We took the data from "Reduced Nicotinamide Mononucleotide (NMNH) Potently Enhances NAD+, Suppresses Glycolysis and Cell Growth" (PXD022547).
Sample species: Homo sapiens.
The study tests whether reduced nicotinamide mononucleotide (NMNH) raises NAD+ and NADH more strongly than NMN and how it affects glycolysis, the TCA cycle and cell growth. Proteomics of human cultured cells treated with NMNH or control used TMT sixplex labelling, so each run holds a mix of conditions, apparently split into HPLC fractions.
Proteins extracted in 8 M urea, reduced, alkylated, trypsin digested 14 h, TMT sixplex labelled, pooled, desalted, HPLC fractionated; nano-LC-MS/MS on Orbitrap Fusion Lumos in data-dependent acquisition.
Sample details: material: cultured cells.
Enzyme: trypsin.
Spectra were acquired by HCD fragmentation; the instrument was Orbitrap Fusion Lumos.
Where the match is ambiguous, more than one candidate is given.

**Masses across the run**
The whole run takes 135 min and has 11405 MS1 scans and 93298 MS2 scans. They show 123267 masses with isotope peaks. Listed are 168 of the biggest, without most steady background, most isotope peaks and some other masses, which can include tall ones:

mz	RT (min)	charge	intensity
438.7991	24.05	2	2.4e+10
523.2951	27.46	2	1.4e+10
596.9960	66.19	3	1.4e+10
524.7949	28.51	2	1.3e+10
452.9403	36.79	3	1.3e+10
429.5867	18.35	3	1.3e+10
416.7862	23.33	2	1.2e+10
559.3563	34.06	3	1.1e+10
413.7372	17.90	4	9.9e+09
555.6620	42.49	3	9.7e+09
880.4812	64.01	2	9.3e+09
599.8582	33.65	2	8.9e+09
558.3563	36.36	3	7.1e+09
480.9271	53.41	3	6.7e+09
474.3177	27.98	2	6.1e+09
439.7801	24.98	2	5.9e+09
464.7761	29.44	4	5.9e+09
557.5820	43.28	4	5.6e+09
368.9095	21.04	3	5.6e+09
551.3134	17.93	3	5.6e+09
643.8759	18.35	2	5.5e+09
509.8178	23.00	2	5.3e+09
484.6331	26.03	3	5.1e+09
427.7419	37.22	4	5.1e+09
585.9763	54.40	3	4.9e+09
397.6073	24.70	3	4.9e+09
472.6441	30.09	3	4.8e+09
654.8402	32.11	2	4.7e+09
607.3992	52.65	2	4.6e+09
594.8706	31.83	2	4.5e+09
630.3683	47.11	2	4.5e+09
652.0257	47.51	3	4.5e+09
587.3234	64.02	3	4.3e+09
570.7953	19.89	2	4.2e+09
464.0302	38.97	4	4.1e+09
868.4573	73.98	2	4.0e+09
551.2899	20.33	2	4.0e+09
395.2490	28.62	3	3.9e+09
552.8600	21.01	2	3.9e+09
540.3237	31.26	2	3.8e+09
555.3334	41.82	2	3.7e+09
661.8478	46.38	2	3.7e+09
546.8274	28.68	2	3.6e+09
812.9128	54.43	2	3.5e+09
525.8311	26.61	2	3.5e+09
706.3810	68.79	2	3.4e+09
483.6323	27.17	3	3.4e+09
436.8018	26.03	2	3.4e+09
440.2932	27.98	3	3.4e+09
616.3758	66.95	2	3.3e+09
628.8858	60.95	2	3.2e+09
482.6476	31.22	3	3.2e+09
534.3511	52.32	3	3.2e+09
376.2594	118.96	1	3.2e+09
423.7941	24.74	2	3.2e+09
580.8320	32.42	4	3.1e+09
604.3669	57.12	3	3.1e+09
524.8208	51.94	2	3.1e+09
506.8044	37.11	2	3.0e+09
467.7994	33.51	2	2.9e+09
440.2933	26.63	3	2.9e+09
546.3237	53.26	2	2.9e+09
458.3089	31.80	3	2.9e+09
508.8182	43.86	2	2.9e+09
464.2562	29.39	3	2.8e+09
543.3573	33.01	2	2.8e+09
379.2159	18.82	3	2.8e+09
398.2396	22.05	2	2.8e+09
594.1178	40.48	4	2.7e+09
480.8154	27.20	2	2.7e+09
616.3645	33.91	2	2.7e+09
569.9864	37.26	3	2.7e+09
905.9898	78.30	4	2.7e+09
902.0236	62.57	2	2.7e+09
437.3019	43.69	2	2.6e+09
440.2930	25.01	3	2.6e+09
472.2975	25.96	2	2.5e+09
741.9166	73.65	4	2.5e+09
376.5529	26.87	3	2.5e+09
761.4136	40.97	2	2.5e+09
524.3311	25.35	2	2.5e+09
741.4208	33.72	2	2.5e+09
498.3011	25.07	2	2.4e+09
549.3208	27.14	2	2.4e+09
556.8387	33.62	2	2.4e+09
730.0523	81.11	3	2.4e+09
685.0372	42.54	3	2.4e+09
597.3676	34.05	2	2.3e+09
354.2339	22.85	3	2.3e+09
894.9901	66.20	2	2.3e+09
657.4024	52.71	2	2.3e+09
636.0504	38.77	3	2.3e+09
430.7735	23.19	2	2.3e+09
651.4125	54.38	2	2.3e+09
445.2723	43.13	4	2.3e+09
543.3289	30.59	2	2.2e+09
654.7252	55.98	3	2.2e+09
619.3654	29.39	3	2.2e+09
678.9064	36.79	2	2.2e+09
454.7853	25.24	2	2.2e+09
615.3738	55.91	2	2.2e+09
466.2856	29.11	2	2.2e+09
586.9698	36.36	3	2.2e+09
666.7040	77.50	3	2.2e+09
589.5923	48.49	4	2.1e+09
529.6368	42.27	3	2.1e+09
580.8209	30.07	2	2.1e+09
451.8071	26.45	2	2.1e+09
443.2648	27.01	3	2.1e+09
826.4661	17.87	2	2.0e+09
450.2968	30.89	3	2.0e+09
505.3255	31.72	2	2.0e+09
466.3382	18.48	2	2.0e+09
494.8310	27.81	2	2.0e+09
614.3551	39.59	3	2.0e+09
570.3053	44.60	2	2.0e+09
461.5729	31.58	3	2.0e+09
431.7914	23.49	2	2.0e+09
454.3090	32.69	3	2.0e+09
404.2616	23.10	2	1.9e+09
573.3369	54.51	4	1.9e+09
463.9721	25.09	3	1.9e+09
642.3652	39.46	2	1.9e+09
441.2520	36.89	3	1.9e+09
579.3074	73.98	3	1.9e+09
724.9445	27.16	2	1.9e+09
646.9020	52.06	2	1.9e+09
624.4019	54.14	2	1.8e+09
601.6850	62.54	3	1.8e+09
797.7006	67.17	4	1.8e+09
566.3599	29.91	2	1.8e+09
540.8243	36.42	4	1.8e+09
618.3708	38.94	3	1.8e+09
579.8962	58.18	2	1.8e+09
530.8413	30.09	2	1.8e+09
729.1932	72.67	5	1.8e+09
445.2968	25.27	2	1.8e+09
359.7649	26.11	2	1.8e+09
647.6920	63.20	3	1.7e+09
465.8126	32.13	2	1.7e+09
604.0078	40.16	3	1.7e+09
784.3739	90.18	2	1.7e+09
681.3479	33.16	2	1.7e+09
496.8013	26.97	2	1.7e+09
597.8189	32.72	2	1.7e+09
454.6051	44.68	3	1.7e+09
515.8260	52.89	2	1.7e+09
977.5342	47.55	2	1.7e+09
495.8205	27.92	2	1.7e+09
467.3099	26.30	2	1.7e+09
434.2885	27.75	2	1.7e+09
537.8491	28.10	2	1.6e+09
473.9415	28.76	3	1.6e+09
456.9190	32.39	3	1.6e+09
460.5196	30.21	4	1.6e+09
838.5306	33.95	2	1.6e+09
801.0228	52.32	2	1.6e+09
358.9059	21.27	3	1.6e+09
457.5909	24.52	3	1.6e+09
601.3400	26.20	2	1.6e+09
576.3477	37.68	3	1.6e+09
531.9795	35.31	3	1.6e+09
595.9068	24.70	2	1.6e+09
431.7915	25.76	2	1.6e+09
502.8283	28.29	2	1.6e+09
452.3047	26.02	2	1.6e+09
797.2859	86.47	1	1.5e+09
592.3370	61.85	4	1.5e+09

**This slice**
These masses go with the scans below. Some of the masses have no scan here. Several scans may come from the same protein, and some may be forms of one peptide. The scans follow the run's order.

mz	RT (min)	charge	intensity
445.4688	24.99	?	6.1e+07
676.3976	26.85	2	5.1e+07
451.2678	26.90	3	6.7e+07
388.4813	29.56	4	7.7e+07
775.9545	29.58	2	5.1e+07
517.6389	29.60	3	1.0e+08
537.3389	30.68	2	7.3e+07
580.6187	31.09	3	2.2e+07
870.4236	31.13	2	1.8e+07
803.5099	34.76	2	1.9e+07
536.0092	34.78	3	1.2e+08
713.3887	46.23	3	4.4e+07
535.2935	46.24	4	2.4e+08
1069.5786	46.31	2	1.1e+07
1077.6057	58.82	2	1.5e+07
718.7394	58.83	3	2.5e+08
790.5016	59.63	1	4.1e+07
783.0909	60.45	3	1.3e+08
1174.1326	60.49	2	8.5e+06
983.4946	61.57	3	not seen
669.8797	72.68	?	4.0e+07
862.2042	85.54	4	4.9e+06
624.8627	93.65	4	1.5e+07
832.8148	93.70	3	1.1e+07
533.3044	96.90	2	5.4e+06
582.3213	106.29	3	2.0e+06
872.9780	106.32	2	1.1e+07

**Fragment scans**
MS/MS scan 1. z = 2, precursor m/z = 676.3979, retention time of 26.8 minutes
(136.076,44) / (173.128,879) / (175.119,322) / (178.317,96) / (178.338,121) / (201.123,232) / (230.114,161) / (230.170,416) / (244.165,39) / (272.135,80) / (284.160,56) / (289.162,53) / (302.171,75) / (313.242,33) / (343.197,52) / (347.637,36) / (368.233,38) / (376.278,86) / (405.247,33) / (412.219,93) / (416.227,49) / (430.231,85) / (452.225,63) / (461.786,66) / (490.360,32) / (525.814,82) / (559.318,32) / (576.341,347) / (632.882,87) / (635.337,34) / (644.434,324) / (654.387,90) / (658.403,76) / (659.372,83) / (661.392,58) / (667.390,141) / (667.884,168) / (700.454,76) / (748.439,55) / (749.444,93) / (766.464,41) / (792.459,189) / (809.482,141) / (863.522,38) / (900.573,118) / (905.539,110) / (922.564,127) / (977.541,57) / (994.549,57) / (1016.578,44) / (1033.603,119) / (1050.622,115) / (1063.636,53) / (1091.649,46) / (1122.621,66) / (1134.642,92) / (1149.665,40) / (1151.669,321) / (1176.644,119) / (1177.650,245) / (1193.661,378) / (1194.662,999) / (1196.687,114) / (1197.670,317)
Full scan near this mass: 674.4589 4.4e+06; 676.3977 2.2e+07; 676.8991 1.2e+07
What each peak is: 175.119 y1 | 289.162 y2 | 452.225 y3 | 809.482 y4 | 405.247 y4++ | 922.564 y5 | 461.786 y5++ | 1050.622 y6 | 525.814 y6++ | 1151.669 y7 | 576.341 y7++ | 632.882 y8++ | 201.123 b2 | 302.171 b3 | 430.231 b4 | 900.573 b6 | 1063.636 b7 | 272.135 y2-NH3 | 792.459 y4-NH3 | 905.539 y5-NH3 | 1033.603 y6-NH3 | 1134.642 y7-NH3 | 284.160 b3-H2O | 412.219 b4-H2O | 173.128 a2 | 667.390 prec-H2O++ | 667.884 prec-NH3++ | 230.114 int TQ | 343.197 int ITQ | 700.454 int TQIK[TMT6plex] | 136.076 Y immonium | 230.170 whole tag
ID: SITQIK[TMT6plex]YNR (prob. 99%)
Source protein: Eukaryotic translation initiation factor 3 subunit I (EIF3I, Q13347)

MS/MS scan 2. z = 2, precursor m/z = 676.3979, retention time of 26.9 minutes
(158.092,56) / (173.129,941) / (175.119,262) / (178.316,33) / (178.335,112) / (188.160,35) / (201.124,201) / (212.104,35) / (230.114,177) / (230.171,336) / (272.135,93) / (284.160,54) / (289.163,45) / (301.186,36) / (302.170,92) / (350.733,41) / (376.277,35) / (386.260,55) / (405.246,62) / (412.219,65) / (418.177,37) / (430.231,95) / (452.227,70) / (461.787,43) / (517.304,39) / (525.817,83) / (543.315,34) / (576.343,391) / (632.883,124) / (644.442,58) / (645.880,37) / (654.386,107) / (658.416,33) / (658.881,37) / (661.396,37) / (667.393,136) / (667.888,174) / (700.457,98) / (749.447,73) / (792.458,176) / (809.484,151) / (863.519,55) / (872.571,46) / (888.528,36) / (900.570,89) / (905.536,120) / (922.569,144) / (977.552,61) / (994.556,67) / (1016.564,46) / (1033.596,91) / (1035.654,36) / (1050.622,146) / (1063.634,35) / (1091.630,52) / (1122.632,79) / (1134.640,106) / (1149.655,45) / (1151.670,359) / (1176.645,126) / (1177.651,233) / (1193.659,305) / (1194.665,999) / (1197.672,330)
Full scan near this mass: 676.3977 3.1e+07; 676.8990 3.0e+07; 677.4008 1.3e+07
The same precursor as scan 1 and at about the same time. The peaks in common include scan 1's y4++, y5, y5++, y6, y6++, y7, y7++ and y8++.
What each peak is: 175.119 y1 | 289.163 y2 | 452.227 y3 | 809.484 y4 | 405.246 y4++ | 922.569 y5 | 461.787 y5++ | 1050.622 y6 | 525.817 y6++ | 1151.670 y7 | 576.343 y7++ | 632.883 y8++ | 201.124 b2 | 302.170 b3 | 430.231 b4 | 543.315 b5 | 900.570 b6 | 1063.634 b7 | 158.092 y1-NH3 | 272.135 y2-NH3 | 792.458 y4-NH3 | 905.536 y5-NH3 | 1033.596 y6-NH3 | 517.304 y6-NH3++ | 1134.640 y7-NH3 | 284.160 b3-H2O | 412.219 b4-H2O | 173.129 a2 | 667.393 prec-H2O++ | 667.888 prec-NH3++ | 212.104 int TQ-H2O | 230.114 int TQ | 700.457 int TQIK[TMT6plex] | 230.171 whole tag
ID: SITQIK[TMT6plex]YNR (prob. 99%)
Source protein: Eukaryotic translation initiation factor 3 subunit I (EIF3I, Q13347)

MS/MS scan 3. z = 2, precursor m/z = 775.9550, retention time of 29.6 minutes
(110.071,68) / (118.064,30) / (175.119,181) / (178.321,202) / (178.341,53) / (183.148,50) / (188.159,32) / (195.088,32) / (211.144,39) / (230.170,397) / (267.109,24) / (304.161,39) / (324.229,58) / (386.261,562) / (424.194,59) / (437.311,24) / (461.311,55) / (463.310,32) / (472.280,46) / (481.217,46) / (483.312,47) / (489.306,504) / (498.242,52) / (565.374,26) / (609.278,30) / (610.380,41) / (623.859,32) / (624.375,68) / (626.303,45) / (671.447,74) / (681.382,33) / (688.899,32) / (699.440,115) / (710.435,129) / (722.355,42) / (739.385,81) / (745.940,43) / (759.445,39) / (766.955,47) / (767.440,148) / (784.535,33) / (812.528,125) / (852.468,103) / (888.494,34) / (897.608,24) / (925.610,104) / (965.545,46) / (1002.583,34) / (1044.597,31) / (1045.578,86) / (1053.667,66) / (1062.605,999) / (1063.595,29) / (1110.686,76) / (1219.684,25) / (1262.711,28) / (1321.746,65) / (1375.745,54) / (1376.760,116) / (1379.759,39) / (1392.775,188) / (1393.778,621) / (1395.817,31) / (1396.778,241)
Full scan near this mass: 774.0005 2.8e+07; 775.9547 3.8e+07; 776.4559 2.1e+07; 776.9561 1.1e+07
What each peak is: 175.119 y1 | 304.161 y2 | 498.242 y4 | 626.303 y5 | 739.385 y6 | 852.468 y7 | 965.545 y8 | 1062.605 y9 | 710.435 y10++ | 489.306 b2 | 699.440 b4 | 812.528 b5 | 925.610 b6 | 463.310 b6++ | 1053.667 b7 | 1110.686 b8 | 624.375 b9++ | 688.899 b10++ | 424.194 y3-NH3 | 481.217 y4-NH3 | 609.278 y5-NH3 | 722.355 y6-NH3 | 1044.597 y9-H2O | 1045.578 y9-NH3 | 472.280 b2-NH3 | 461.311 a2 | 671.447 a4 | 784.535 a5 | 766.955 prec-H2O++ | 767.440 prec-NH3++ | 183.148 int PI-CO | 195.088 int GH | 211.144 int PI | 267.109 int HE | 324.229 int PIL | 437.311 int PILL | 565.374 int PILLQ | 110.071 H immonium | 230.170 whole tag
ID: MK[TMT6plex]PILLQGHER (prob. 99%)
Source protein: Eukaryotic translation initiation factor 3 subunit I (EIF3I, Q13347)

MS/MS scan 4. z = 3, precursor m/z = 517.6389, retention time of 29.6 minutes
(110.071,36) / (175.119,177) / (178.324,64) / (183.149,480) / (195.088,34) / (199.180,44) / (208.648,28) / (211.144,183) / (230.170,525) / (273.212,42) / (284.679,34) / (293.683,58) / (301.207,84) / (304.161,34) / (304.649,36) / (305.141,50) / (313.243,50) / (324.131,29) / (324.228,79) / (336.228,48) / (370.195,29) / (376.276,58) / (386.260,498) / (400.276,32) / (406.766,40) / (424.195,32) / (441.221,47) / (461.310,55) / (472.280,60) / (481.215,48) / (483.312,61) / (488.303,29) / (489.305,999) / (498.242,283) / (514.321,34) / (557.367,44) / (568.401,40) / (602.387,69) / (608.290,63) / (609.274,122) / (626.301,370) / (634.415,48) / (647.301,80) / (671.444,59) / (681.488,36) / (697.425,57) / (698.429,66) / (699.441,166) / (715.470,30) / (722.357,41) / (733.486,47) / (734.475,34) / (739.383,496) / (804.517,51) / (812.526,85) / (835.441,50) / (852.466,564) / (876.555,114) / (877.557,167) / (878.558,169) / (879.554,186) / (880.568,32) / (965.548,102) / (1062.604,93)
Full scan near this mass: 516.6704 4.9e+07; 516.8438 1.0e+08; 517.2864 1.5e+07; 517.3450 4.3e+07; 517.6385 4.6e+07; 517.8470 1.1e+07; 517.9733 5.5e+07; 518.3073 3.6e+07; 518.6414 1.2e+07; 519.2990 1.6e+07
The same neutral mass as scan 3, at another charge and at about the same time. The peaks in common include scan 3's y1, y2, y4, y5, y6, y7, y8 and y9.
What each peak is: 175.119 y1 | 304.161 y2 | 441.221 y3 | 498.242 y4 | 626.301 y5 | 739.383 y6 | 370.195 y6++ | 852.466 y7 | 965.548 y8 | 1062.604 y9 | 489.305 b2 | 293.683 b3++ | 699.441 b4 | 812.526 b5 | 406.766 b5++ | 424.195 y3-NH3 | 481.215 y4-NH3 | 608.290 y5-H2O | 609.274 y5-NH3 | 304.649 y5-H2O++ | 305.141 y5-NH3++ | 722.357 y6-NH3 | 835.441 y7-NH3 | 472.280 b2-NH3 | 284.679 b3-H2O++ | 461.310 a2 | 671.444 a4 | 183.149 int PI-CO | 195.088 int GH | 211.144 int PI | 324.131 int GHE | 324.228 int PIL | 568.401 int K[TMT6plex]PI | 681.488 int K[TMT6plex]PIL | 110.071 H immonium | 230.170 whole tag
ID: MK[TMT6plex]PILLQGHER (prob. 99%)
Source protein: Eukaryotic translation initiation factor 3 subunit I (EIF3I, Q13347)

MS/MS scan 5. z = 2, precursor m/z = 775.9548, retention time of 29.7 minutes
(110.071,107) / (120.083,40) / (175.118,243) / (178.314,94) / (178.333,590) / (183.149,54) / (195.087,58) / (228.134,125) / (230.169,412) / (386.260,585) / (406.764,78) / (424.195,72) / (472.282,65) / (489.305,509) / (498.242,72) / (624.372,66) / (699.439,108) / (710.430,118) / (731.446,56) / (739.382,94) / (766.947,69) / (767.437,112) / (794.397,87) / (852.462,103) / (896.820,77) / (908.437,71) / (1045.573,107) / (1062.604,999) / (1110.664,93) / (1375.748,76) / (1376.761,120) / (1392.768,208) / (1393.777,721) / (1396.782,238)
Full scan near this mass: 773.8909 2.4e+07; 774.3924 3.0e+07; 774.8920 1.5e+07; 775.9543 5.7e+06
Same neutral mass as scan 4, at another charge and at about the same time. Recurring here: scan 4's b2, b4, b5++, y1, y4, y6, y7 and y9.
What each peak is: 175.118 y1 | 498.242 y4 | 739.382 y6 | 852.462 y7 | 1062.604 y9 | 710.430 y10++ | 489.305 b2 | 699.439 b4 | 406.764 b5++ | 624.372 b9++ | 424.195 y3-NH3 | 1045.573 y9-NH3 | 472.282 b2-NH3 | 766.947 prec-H2O++ | 767.437 prec-NH3++ | 195.087 int GH | 110.071 H immonium | 230.169 whole tag
ID: MK[TMT6plex]PILLQGHER (prob. 99%)
Source protein: Eukaryotic translation initiation factor 3 subunit I (EIF3I, Q13347)

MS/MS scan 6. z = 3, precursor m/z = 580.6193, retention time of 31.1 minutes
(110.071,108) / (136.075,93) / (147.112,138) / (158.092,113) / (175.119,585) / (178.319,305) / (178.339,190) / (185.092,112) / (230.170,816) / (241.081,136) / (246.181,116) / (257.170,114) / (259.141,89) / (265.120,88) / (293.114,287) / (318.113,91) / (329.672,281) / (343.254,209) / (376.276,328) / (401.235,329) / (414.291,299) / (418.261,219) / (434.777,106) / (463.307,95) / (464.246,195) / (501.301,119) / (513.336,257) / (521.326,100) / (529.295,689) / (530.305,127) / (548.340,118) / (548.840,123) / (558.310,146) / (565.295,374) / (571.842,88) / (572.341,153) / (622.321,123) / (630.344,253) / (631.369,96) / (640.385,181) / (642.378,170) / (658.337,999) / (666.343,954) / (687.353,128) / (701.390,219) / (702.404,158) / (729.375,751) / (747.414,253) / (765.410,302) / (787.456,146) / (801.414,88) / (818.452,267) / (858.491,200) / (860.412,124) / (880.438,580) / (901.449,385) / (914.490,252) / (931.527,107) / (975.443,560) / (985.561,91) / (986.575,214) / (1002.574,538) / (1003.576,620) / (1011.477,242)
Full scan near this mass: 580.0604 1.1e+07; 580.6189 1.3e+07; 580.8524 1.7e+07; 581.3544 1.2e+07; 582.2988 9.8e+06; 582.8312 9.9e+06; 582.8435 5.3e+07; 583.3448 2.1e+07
What each peak is: 175.119 y1 | 464.246 y4 | 565.295 y5 | 666.343 y6 | 765.410 y7 | 880.438 y8 | 1011.477 y9 | 401.235 b3 | 529.295 b4 | 658.337 b5 | 729.375 b6 | 860.412 b7 | 975.443 b8 | 158.092 y1-NH3 | 259.141 y2-NH3 | 501.301 a4 | 630.344 a5 | 318.113 int AMD | 230.170 whole tag
ID: [TMT6plex]-GGGQEAMDVTTTSTR (prob. 99%)
Source protein: Eukaryotic translation initiation factor 3 subunit I (EIF3I, Q13347)

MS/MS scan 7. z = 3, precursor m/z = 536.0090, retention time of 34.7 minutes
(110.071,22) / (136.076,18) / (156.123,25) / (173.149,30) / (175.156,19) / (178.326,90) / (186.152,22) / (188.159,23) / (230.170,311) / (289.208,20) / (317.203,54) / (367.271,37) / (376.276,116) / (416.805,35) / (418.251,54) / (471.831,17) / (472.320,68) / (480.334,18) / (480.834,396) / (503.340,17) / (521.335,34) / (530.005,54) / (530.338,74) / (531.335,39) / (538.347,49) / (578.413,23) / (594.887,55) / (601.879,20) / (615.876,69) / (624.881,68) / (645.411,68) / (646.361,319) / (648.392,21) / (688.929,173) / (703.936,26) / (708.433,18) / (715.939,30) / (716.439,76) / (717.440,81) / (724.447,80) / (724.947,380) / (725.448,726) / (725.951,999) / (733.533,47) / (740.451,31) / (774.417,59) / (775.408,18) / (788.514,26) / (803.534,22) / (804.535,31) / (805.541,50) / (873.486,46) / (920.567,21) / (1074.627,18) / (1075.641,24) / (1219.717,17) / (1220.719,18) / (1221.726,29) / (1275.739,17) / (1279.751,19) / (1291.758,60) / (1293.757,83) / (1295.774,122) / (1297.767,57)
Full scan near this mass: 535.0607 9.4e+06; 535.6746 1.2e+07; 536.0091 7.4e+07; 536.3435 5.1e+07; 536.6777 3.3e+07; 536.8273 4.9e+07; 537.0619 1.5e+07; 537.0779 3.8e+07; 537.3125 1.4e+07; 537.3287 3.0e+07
What each peak is: 376.276 y1 | 733.533 y2 | 367.271 y2++ | 416.805 y3++ | 480.834 y4++ | 538.347 y5++ | 594.887 y6++ | 645.411 y7++ | 317.203 b1 | 418.251 b2 | 531.335 b3 | 646.361 b4 | 774.417 b5 | 873.486 b6 | 615.876 b7++ | 472.320 y4-NH3++ | 289.208 a1 | 503.340 a3 | 530.005 prec-H2O+++ | 530.338 prec-NH3+++ | 230.170 whole tag
ID: [TMT6plex]-STLDQVK[TMT6plex]K[TMT6plex] (prob. 99%)
Source protein: Zinc finger matrin-type protein 2 (ZMAT2, Q96NC0)

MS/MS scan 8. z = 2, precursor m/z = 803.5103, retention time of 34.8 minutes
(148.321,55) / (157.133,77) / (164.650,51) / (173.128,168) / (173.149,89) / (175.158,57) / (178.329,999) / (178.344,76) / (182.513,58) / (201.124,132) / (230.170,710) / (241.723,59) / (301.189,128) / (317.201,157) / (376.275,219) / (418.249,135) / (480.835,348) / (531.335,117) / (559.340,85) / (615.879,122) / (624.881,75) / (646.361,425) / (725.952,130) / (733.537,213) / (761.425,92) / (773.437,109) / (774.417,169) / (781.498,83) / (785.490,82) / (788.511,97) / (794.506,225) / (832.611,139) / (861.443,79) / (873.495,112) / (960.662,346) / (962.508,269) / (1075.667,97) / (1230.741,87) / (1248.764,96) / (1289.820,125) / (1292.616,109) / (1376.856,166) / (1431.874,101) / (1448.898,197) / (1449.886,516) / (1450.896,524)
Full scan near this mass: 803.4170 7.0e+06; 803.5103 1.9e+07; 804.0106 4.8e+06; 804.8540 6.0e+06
The same neutral mass as scan 7, at another charge and at about the same time. Shared peaks include scan 7's b3, b4, b5, b6, b7++, y1, y2 and y4++.
What each peak is: 376.275 y1 | 733.537 y2 | 832.611 y3 | 960.662 y4 | 480.835 y4++ | 1289.820 y7 | 317.201 b1 | 418.249 b2 | 531.335 b3 | 646.361 b4 | 774.417 b5 | 873.495 b6 | 1230.741 b7 | 615.879 b7++ | 794.506 prec-H2O++ | 230.170 whole tag
ID: [TMT6plex]-STLDQVK[TMT6plex]K[TMT6plex] (prob. 99%)
Source protein: Zinc finger matrin-type protein 2 (ZMAT2, Q96NC0)

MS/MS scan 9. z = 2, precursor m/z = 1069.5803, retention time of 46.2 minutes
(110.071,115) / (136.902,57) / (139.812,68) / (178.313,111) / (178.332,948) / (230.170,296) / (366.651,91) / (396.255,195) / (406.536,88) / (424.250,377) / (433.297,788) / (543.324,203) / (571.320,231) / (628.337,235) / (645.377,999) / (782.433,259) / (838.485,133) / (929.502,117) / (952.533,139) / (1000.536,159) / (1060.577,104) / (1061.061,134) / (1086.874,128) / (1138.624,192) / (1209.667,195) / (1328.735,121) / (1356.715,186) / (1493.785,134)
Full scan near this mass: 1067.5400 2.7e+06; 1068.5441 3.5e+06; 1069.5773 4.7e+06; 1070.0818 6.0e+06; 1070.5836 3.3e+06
What each peak is: 433.297 y2 | 645.377 y4 | 782.433 y5 | 929.502 y6 | 1000.536 y7 | 424.250 b2 | 571.320 b3 | 628.337 b4 | 838.485 b6 | 952.533 b7 | 1138.624 b9 | 1209.667 b10 | 1356.715 b11 | 1493.785 b12 | 396.255 a2 | 543.324 a3 | 1328.735 a11 | 1060.577 prec-H2O++ | 1061.061 prec-NH3++ | 110.071 H immonium | 230.170 whole tag
ID: [TMT6plex]-GHFGPINSVAFHPDGK[TMT6plex] (prob. 99%)
Source protein: Eukaryotic translation initiation factor 3 subunit I (EIF3I, Q13347)

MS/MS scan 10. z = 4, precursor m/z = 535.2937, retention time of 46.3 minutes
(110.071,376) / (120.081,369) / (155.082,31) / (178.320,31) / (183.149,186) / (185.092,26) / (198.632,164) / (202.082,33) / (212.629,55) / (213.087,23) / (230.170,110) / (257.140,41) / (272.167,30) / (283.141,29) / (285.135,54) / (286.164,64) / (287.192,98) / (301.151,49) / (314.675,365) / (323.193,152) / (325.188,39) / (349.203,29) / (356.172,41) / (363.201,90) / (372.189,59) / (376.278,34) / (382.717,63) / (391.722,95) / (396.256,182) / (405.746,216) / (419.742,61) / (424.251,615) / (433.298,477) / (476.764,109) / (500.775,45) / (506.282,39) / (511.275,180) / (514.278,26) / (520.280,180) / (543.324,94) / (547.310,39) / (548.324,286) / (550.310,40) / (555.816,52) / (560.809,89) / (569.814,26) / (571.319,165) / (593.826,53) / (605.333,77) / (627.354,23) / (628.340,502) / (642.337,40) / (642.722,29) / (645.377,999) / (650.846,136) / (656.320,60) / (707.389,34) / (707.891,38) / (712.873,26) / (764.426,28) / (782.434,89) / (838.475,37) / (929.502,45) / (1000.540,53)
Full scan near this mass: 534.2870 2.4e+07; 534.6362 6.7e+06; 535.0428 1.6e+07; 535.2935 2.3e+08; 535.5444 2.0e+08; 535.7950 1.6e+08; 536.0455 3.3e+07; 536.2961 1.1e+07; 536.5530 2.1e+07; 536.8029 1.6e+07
The same neutral mass as scan 9, in a different charge state and at about the same time. Recurring here: that scan's b3, b4, b6, y2, y4, y5, y6 and y7.
What each peak is: 376.278 y1 | 433.298 y2 | 548.324 y3 | 645.377 y4 | 323.193 y4++ | 782.434 y5 | 391.722 y5++ | 929.502 y6 | 1000.540 y7 | 500.775 y7++ | 550.310 y8++ | 593.826 y9++ | 650.846 y10++ | 707.389 y11++ | 287.192 b1 | 424.251 b2 | 212.629 b2++ | 571.319 b3 | 286.164 b3++ | 628.340 b4 | 314.675 b4++ | 363.201 b5++ | 838.475 b6 | 419.742 b6++ | 476.764 b7++ | 520.280 b8++ | 569.814 b9++ | 605.333 b10++ | 764.426 y5-H2O | 382.717 y5-H2O++ | 642.337 y10-NH3++ | 511.275 b8-H2O++ | 560.809 b9-H2O++ | 396.256 a2 | 543.324 a3 | 155.082 int GP | 185.092 int PD-CO | 202.082 int NS | 213.087 int PD | 257.140 int HF-CO | 283.141 int NSV-H2O | 285.135 int HF | 301.151 int NSV | 325.188 int PIN | 356.172 int AFH | 372.189 int NSVA | 110.071 H immonium | 120.081 F immonium | 230.170 whole tag | 707.891 y11++ M+1
ID: [TMT6plex]-GHFGPINSVAFHPDGK[TMT6plex] (prob. 99%)
Source protein: Eukaryotic translation initiation factor 3 subunit I (EIF3I, Q13347)

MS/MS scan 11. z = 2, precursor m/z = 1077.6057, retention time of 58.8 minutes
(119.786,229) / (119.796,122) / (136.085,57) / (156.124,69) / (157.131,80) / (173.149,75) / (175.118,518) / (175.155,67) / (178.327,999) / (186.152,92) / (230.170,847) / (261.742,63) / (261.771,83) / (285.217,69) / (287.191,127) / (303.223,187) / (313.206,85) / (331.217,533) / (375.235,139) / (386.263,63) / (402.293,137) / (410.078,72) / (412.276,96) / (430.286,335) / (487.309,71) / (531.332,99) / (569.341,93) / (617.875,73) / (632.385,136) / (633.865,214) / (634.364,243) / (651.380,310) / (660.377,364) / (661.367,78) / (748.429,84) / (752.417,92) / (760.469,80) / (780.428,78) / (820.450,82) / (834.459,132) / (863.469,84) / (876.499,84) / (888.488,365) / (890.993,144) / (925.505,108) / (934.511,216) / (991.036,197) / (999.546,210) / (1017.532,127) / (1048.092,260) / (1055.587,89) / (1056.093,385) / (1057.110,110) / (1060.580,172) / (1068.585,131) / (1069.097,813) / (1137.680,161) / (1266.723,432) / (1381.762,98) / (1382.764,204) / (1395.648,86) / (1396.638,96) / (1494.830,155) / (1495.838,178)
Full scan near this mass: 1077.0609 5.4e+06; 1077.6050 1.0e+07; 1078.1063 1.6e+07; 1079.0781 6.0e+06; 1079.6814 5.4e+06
What each peak is: 175.118 y1 | 375.235 y3 | 651.380 y5 | 780.428 y6 | 1137.680 y7 | 569.341 y7++ | 1266.723 y8 | 633.865 y8++ | 1381.762 y9 | 1494.830 y10 | 331.217 b1 | 430.286 b2 | 531.332 b3 | 660.377 b4 | 888.488 b6 | 1017.532 b7 | 752.417 b9++ | 412.276 b2-H2O | 925.505 b12-NH3++ | 303.223 a1 | 402.293 a2 | 632.385 a4 | 1069.097 prec-NH3++ | 487.309 int EK[TMT6plex] | 230.170 whole tag | 634.364 y8++ M+1 | 1495.838 y10 M+1
ID: [TMT6plex]-TVTEIDEK[TMT6plex]EYISLR (prob. 99%)
Source protein: Proteasome activator complex subunit 3 (PSME3, P61289)

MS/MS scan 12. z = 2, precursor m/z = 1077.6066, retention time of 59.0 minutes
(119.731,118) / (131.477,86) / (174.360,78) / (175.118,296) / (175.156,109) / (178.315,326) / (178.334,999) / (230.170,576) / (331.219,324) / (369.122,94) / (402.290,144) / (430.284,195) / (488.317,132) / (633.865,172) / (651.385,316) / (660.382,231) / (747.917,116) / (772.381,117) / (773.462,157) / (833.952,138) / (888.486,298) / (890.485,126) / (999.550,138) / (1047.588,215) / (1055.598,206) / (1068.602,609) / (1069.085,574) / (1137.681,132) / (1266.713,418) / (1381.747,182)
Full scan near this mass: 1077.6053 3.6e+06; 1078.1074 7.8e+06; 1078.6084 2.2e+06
Same precursor as scan 11 and at about the same time. Recurring here: scan 11's b4, b6, y1, y5, y7, y8, y8++ and y9.
What each peak is: 175.118 y1 | 488.317 y4 | 651.385 y5 | 1137.681 y7 | 1266.713 y8 | 633.865 y8++ | 1381.747 y9 | 747.917 y10++ | 331.219 b1 | 430.284 b2 | 660.382 b4 | 773.462 b5 | 888.486 b6 | 833.952 b10++ | 890.485 b11++ | 402.290 a2 | 1068.602 prec-H2O++ | 1069.085 prec-NH3++ | 230.170 whole tag
ID: [TMT6plex]-TVTEIDEK[TMT6plex]EYISLR (prob. 99%)
Source protein: Proteasome activator complex subunit 3 (PSME3, P61289)

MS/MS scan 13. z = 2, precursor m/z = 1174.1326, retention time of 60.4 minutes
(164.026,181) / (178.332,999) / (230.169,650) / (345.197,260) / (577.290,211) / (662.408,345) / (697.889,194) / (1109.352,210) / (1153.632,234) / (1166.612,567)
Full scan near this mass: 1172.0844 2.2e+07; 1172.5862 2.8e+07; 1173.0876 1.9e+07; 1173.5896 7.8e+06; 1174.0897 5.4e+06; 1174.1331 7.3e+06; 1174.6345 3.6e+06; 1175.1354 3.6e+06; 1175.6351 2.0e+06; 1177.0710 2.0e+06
What each peak is: 662.408 y4 | 345.197 b1 | 577.290 b3 | 230.169 whole tag
ID: [TMT6plex]-DMTMFVTASK[TMT6plex]DNTAK[TMT6plex] (prob. 60%)
Source protein: Eukaryotic translation initiation factor 3 subunit I (EIF3I, Q13347), if the peptide is right

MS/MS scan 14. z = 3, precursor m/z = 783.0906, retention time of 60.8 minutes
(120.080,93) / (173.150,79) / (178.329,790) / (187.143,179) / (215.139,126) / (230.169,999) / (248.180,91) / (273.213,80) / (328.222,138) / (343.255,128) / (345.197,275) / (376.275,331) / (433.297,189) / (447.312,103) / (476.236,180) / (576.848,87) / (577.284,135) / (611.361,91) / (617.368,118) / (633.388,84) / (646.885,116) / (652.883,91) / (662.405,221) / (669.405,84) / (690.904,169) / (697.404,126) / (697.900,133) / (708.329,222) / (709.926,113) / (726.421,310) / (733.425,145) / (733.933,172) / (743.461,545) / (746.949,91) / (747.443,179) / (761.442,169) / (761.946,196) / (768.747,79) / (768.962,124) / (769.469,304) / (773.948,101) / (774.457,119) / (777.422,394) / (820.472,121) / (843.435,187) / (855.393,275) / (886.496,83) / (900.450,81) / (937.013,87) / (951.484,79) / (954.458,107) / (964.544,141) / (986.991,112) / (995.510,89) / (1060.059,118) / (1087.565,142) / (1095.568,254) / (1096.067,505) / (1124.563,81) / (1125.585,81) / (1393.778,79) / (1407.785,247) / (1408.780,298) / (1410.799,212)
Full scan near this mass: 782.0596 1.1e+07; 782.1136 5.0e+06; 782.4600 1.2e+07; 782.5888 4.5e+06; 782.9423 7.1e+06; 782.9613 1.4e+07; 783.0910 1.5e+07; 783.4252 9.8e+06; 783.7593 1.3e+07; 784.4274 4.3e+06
What each peak is: 376.275 y1 | 447.312 y2 | 662.405 y4 | 777.422 y5 | 611.361 y7++ | 646.885 y8++ | 697.404 y9++ | 746.949 y10++ | 820.472 y11++ | 345.197 b1 | 476.236 b2 | 577.284 b3 | 708.329 b4 | 855.393 b5 | 954.458 b6 | 843.435 b11++ | 900.450 b12++ | 120.080 F immonium | 230.169 whole tag | 697.900 y9++ M+1
ID: [TMT6plex]-DMTMFVTASK[TMT6plex]DNTAK[TMT6plex] (prob. 99%)
Source protein: Eukaryotic translation initiation factor 3 subunit I (EIF3I, Q13347)

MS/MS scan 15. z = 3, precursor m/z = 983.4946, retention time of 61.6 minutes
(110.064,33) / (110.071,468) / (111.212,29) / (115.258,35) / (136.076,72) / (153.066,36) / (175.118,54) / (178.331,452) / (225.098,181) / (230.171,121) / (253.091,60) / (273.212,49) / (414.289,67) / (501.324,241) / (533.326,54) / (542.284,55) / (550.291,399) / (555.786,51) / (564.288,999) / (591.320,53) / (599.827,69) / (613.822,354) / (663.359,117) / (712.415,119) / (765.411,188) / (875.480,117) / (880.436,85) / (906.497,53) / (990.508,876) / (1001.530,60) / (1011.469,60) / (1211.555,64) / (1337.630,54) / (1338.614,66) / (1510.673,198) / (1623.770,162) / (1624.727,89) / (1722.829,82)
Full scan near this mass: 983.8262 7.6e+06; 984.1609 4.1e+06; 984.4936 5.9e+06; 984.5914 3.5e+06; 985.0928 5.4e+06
Compared with scan 6, the neutral mass is about 1208.63 Da heavier. Shared peaks include that scan's y1, y7, y8 and y9.
What each peak is: 175.118 y1 | 765.411 y7 | 880.436 y8 | 1011.469 y9 | 1211.555 y11 | 1510.673 y15 | 1623.770 y16 | 1722.829 y17 | 414.289 b2 | 501.324 b3 | 712.415 b5 | 875.480 b6 | 990.508 b7 | 564.288 b8++ | 613.822 b9++ | 663.359 b10++ | 273.212 a1 | 225.098 int DH-CO | 253.091 int DH | 110.071 H immonium | 136.076 Y immonium | 230.171 whole tag
ID: [TMT6plex]-ALSPNYDHVVLGGGQEAMDVTTTSTR (prob. 99%)
Source protein: Eukaryotic translation initiation factor 3 subunit I (EIF3I, Q13347)

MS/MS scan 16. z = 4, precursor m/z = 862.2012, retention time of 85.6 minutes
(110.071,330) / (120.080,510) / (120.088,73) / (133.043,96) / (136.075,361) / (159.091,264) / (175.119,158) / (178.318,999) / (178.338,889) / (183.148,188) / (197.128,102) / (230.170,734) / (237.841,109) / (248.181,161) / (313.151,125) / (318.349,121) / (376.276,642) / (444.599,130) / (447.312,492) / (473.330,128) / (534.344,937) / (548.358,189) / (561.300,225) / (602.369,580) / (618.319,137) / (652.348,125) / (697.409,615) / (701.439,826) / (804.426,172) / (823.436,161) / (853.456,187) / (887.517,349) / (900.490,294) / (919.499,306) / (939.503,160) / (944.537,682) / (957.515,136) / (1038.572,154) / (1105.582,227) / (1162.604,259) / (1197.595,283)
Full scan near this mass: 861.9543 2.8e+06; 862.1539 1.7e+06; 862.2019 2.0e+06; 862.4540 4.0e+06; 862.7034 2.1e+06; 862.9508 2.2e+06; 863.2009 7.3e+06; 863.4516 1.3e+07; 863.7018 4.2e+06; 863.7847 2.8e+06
What each peak is: 376.276 y1 | 447.312 y2 | 534.344 y3 | 697.409 y4 | 939.503 y6 | 602.369 b4 | 701.439 b5 | 887.517 b6 | 944.537 b7 | 1197.595 b21++ | 110.071 H immonium | 133.043 C(cam) immonium | 136.075 Y immonium | 159.091 W immonium | 230.170 whole tag
ID: [TMT6plex]-ITSAVWGPLGEC[Carbamidomethyl]IIAGHESGELNQYSAK[TMT6plex] (prob. 90%)
Source protein: Eukaryotic translation initiation factor 3 subunit I (EIF3I, Q13347)

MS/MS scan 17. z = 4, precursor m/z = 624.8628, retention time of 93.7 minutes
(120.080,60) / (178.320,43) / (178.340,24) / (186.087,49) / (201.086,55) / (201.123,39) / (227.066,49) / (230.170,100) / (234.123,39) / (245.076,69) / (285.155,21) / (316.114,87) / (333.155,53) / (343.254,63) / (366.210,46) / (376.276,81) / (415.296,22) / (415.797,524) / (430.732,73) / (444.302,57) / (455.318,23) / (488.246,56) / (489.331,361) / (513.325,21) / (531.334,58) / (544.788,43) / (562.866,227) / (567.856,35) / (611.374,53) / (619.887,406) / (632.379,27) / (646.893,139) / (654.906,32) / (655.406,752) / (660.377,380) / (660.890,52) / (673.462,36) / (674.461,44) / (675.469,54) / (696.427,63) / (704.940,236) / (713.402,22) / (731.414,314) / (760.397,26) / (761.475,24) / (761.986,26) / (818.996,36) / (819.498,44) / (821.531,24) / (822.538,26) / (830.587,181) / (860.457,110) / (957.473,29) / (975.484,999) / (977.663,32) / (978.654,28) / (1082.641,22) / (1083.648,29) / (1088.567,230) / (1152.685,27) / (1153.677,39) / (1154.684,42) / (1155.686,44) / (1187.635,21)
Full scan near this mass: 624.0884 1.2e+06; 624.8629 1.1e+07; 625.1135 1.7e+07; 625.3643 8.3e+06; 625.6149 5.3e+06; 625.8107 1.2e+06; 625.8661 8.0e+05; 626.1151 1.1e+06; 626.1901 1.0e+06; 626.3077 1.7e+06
What each peak is: 376.276 y1 | 830.587 y3 | 415.797 y3++ | 977.663 y4 | 489.331 y4++ | 562.866 y5++ | 619.887 y6++ | 655.406 y7++ | 704.940 y8++ | 761.475 y9++ | 818.996 y10++ | 343.254 b1 | 444.302 b2 | 531.334 b3 | 660.377 b4 | 731.414 b5 | 860.457 b6 | 975.484 b7 | 1088.567 b8 | 1187.635 b9 | 611.374 y6-NH3++ | 646.893 y7-NH3++ | 696.427 y8-NH3++ | 513.325 b3-H2O | 713.402 b5-H2O | 957.473 b7-H2O | 632.379 a4 | 186.087 int AN | 201.086 int EA | 227.066 int ED-H2O | 245.076 int ED | 285.155 int VAN | 316.114 int AED | 333.155 int ANF | 455.318 int PK[TMT6plex] | 120.080 F immonium | 230.170 whole tag | 819.498 y10++ M+1
ID: [TMT6plex]-ITSEAEDLVANFFPK[TMT6plex]K[TMT6plex] (prob. 99%)
Source protein: Proteasome activator complex subunit 3 (PSME3, P61289)

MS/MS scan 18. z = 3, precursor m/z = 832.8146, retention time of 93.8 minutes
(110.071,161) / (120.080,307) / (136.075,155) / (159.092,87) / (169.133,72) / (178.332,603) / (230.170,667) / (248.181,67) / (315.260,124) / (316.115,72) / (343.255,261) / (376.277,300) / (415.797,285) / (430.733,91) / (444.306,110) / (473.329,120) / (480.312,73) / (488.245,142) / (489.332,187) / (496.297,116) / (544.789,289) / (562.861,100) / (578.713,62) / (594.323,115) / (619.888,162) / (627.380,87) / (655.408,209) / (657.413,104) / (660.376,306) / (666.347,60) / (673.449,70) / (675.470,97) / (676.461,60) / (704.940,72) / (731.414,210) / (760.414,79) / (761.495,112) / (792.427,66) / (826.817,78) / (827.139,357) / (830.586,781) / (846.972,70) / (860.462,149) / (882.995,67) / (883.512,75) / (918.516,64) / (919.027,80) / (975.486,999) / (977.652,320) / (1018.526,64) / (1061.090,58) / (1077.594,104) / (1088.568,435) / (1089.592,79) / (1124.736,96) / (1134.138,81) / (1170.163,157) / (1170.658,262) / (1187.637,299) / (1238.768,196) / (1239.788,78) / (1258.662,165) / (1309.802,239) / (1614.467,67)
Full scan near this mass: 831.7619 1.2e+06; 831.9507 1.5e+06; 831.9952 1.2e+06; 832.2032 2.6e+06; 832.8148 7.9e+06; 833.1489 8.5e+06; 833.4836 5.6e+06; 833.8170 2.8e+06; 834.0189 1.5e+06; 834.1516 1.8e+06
The same neutral mass as scan 17, in a different charge state and at about the same time. The peaks in common include scan 17's y3, y3++, y4, y4++, y5++, y6++, y7++ and y8++.
What each peak is: 376.277 y1 | 830.586 y3 | 415.797 y3++ | 977.652 y4 | 489.332 y4++ | 1124.736 y5 | 562.861 y5++ | 1238.768 y6 | 619.888 y6++ | 1309.802 y7 | 655.408 y7++ | 704.940 y8++ | 883.512 y11++ | 919.027 y12++ | 1077.594 y15++ | 343.255 b1 | 444.306 b2 | 660.376 b4 | 731.414 b5 | 860.462 b6 | 975.486 b7 | 1088.568 b8 | 1187.637 b9 | 1258.662 b10 | 1061.090 b15++ | 315.260 a1 | 826.817 prec-H2O+++ | 827.139 prec-NH3+++ | 316.115 int AED | 120.080 F immonium | 230.170 whole tag
ID: [TMT6plex]-ITSEAEDLVANFFPK[TMT6plex]K[TMT6plex] (prob. 99%)
Source protein: Proteasome activator complex subunit 3 (PSME3, P61289)

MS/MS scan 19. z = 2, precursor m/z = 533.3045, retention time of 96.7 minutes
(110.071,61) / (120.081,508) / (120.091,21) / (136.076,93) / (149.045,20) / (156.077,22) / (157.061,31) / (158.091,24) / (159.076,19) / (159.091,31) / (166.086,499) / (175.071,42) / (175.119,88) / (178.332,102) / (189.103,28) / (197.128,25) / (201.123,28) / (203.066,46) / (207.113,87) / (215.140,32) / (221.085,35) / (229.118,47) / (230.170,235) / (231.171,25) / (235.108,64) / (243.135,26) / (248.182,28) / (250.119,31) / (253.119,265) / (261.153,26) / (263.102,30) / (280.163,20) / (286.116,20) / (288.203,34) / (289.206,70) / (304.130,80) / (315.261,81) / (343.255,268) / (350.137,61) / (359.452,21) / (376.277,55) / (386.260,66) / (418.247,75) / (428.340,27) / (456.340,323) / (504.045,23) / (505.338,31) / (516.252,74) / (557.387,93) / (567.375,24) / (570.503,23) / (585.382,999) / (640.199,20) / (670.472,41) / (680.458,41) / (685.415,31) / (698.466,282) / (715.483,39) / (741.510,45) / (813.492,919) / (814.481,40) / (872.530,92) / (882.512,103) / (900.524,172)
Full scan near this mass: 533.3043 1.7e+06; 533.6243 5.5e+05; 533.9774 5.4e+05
What each peak is: 166.086 y1 | 253.119 y2 | 343.255 b1 | 456.340 b2 | 585.382 b3 | 698.466 b4 | 813.492 b5 | 900.524 b6 | 235.108 y2-H2O | 350.137 y3-H2O | 567.375 b3-H2O | 680.458 b4-H2O | 882.512 b6-H2O | 315.261 a1 | 428.340 a2 | 557.387 a3 | 670.472 a4 | 872.530 a6 | 175.071 int DS-CO | 201.123 int LD-CO | 203.066 int DS | 215.140 int LE-CO | 229.118 int LD | 243.135 int LE | 120.081 F immonium | 230.170 whole tag
ID: [TMT6plex]-LLELDSF (prob. 99%)
Source protein: Proteasome activator complex subunit 3 (PSME3, P61289)

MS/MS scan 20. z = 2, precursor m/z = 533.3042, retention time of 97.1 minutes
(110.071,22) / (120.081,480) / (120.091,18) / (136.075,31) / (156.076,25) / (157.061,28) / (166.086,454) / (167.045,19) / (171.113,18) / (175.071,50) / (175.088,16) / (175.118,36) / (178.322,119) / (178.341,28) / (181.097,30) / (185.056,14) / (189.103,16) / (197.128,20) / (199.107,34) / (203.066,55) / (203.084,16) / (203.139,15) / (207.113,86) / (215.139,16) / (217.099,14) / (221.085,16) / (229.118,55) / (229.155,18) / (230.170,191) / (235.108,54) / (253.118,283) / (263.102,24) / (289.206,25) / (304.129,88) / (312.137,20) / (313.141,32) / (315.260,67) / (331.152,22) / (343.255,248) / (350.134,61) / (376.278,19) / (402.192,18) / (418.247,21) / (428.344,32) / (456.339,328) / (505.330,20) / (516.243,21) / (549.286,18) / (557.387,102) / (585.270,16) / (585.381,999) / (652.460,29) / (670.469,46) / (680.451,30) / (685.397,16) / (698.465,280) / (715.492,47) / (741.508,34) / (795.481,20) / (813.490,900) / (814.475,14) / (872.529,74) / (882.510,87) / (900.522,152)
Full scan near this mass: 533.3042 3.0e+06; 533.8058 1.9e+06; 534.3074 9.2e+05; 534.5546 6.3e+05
Same precursor as scan 19 and at about the same time. Shared peaks include that scan's b1, b2, b3, b4, b5, b6, y1 and y2.
What each peak is: 166.086 y1 | 253.118 y2 | 343.255 b1 | 456.339 b2 | 585.381 b3 | 698.465 b4 | 813.490 b5 | 900.522 b6 | 235.108 y2-H2O | 350.134 y3-H2O | 680.451 b4-H2O | 795.481 b5-H2O | 882.510 b6-H2O | 315.260 a1 | 428.344 a2 | 557.387 a3 | 670.469 a4 | 872.529 a6 | 175.071 int DS-CO | 185.056 int DS-H2O | 203.066 int DS | 229.118 int LD | 120.081 F immonium | 230.170 whole tag
ID: [TMT6plex]-LLELDSF (prob. 99%)
Source protein: Proteasome activator complex subunit 3 (PSME3, P61289)

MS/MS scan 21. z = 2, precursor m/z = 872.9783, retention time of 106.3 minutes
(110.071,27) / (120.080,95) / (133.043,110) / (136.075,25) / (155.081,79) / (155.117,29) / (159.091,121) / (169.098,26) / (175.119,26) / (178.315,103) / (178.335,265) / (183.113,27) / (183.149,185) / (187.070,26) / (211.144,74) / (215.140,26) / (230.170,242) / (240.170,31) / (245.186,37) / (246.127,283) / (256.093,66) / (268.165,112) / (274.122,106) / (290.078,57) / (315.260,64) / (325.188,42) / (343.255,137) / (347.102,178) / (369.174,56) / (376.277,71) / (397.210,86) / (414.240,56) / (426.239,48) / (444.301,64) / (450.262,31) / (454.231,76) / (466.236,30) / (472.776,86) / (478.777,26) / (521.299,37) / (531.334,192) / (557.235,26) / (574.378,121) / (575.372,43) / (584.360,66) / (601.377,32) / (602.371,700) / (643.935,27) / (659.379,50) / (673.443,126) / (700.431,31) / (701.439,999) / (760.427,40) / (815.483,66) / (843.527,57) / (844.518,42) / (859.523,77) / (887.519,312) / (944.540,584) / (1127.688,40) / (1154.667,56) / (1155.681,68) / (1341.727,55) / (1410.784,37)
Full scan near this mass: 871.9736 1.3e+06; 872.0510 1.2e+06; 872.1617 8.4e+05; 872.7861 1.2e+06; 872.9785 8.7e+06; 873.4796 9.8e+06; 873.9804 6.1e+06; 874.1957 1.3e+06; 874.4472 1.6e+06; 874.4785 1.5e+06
Against scan 16, the neutral mass is about 1700.83 Da lighter. The peaks in common include that scan's b4, b5, b6 and b7.
What each peak is: 245.186 y2 | 343.255 b1 | 444.301 b2 | 531.334 b3 | 602.371 b4 | 701.439 b5 | 887.519 b6 | 944.540 b7 | 1154.667 b9 | 584.360 b4-H2O | 315.260 a1 | 574.378 a4 | 673.443 a5 | 859.523 a6 | 155.081 int GP | 183.149 int PL-CO | 187.070 int GE | 211.144 int PL | 246.127 int C[Carbamidomethyl]I-CO | 268.165 int GPL | 274.122 int C[Carbamidomethyl]I | 290.078 int EC[Carbamidomethyl] | 325.188 int GPLG | 347.102 int GEC[Carbamidomethyl] | 397.210 int PLGE | 557.235 int PLGEC[Carbamidomethyl] | 133.043 C(cam) immonium | 159.091 W immonium | 230.170 whole tag | 1155.681 b9 M+1
ID: [TMT6plex]-ITSAVWGPLGEC[Carbamidomethyl]II (prob. 99%)
Source protein: Eukaryotic translation initiation factor 3 subunit I (EIF3I, Q13347)

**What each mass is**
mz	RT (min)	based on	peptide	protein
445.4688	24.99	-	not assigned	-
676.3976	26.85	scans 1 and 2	SITQIK[TMT6plex]YNR	EIF3I
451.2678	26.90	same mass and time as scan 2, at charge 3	SITQIK[TMT6plex]YNR	EIF3I
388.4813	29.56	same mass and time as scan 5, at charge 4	MK[TMT6plex]PILLQGHER	EIF3I
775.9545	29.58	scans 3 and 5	MK[TMT6plex]PILLQGHER	EIF3I
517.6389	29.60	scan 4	MK[TMT6plex]PILLQGHER	EIF3I
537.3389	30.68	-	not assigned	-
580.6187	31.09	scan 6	[TMT6plex]-GGGQEAMDVTTTSTR	EIF3I
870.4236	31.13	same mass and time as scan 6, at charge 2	[TMT6plex]-GGGQEAMDVTTTSTR	EIF3I
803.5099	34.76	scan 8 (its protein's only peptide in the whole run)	[TMT6plex]-STLDQVK[TMT6plex]K[TMT6plex]	ZMAT2 (rests on one peptide)
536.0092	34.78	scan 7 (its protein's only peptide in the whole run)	[TMT6plex]-STLDQVK[TMT6plex]K[TMT6plex]	ZMAT2 (rests on one peptide)
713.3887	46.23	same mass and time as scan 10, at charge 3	[TMT6plex]-GHFGPINSVAFHPDGK[TMT6plex]	EIF3I
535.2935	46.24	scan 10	[TMT6plex]-GHFGPINSVAFHPDGK[TMT6plex]	EIF3I
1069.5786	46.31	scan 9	[TMT6plex]-GHFGPINSVAFHPDGK[TMT6plex]	EIF3I
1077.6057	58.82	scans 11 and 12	[TMT6plex]-TVTEIDEK[TMT6plex]EYISLR	PSME3
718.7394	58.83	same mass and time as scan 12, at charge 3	[TMT6plex]-TVTEIDEK[TMT6plex]EYISLR	PSME3
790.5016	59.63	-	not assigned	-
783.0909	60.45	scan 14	[TMT6plex]-DMTMFVTASK[TMT6plex]DNTAK[TMT6plex]	EIF3I
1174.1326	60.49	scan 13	[TMT6plex]-DMTMFVTASK[TMT6plex]DNTAK[TMT6plex] (uncertain)	EIF3I, if the peptide is right
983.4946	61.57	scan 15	[TMT6plex]-ALSPNYDHVVLGGGQEAMDVTTTSTR	EIF3I
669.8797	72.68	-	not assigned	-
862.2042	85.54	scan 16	[TMT6plex]-ITSAVWGPLGEC[Carbamidomethyl]IIAGHESGELNQYSAK[TMT6plex]	EIF3I
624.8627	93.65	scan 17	[TMT6plex]-ITSEAEDLVANFFPK[TMT6plex]K[TMT6plex]	PSME3
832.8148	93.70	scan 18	[TMT6plex]-ITSEAEDLVANFFPK[TMT6plex]K[TMT6plex]	PSME3
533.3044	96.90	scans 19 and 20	[TMT6plex]-LLELDSF	PSME3
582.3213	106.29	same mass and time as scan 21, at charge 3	[TMT6plex]-ITSAVWGPLGEC[Carbamidomethyl]II	EIF3I
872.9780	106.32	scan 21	[TMT6plex]-ITSAVWGPLGEC[Carbamidomethyl]II	EIF3I

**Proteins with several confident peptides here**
- Scans 1, 2, 3, 4, 5, 6, 9, 10, 14, 15, 16 and 21: 8 peptides of Eukaryotic translation initiation factor 3 subunit I (EIF3I, Q13347). These scans cover residues 1-20, 149-176, 199-213, 236-261 and 283-298 of its 325 residues. Scan 13 may belong here too.
- Scans 11, 12, 17, 18, 19 and 20: 3 peptides of Proteasome activator complex subunit 3 (PSME3, P61289). These scans cover residues 22-44 and 205-218 of its 254 residues.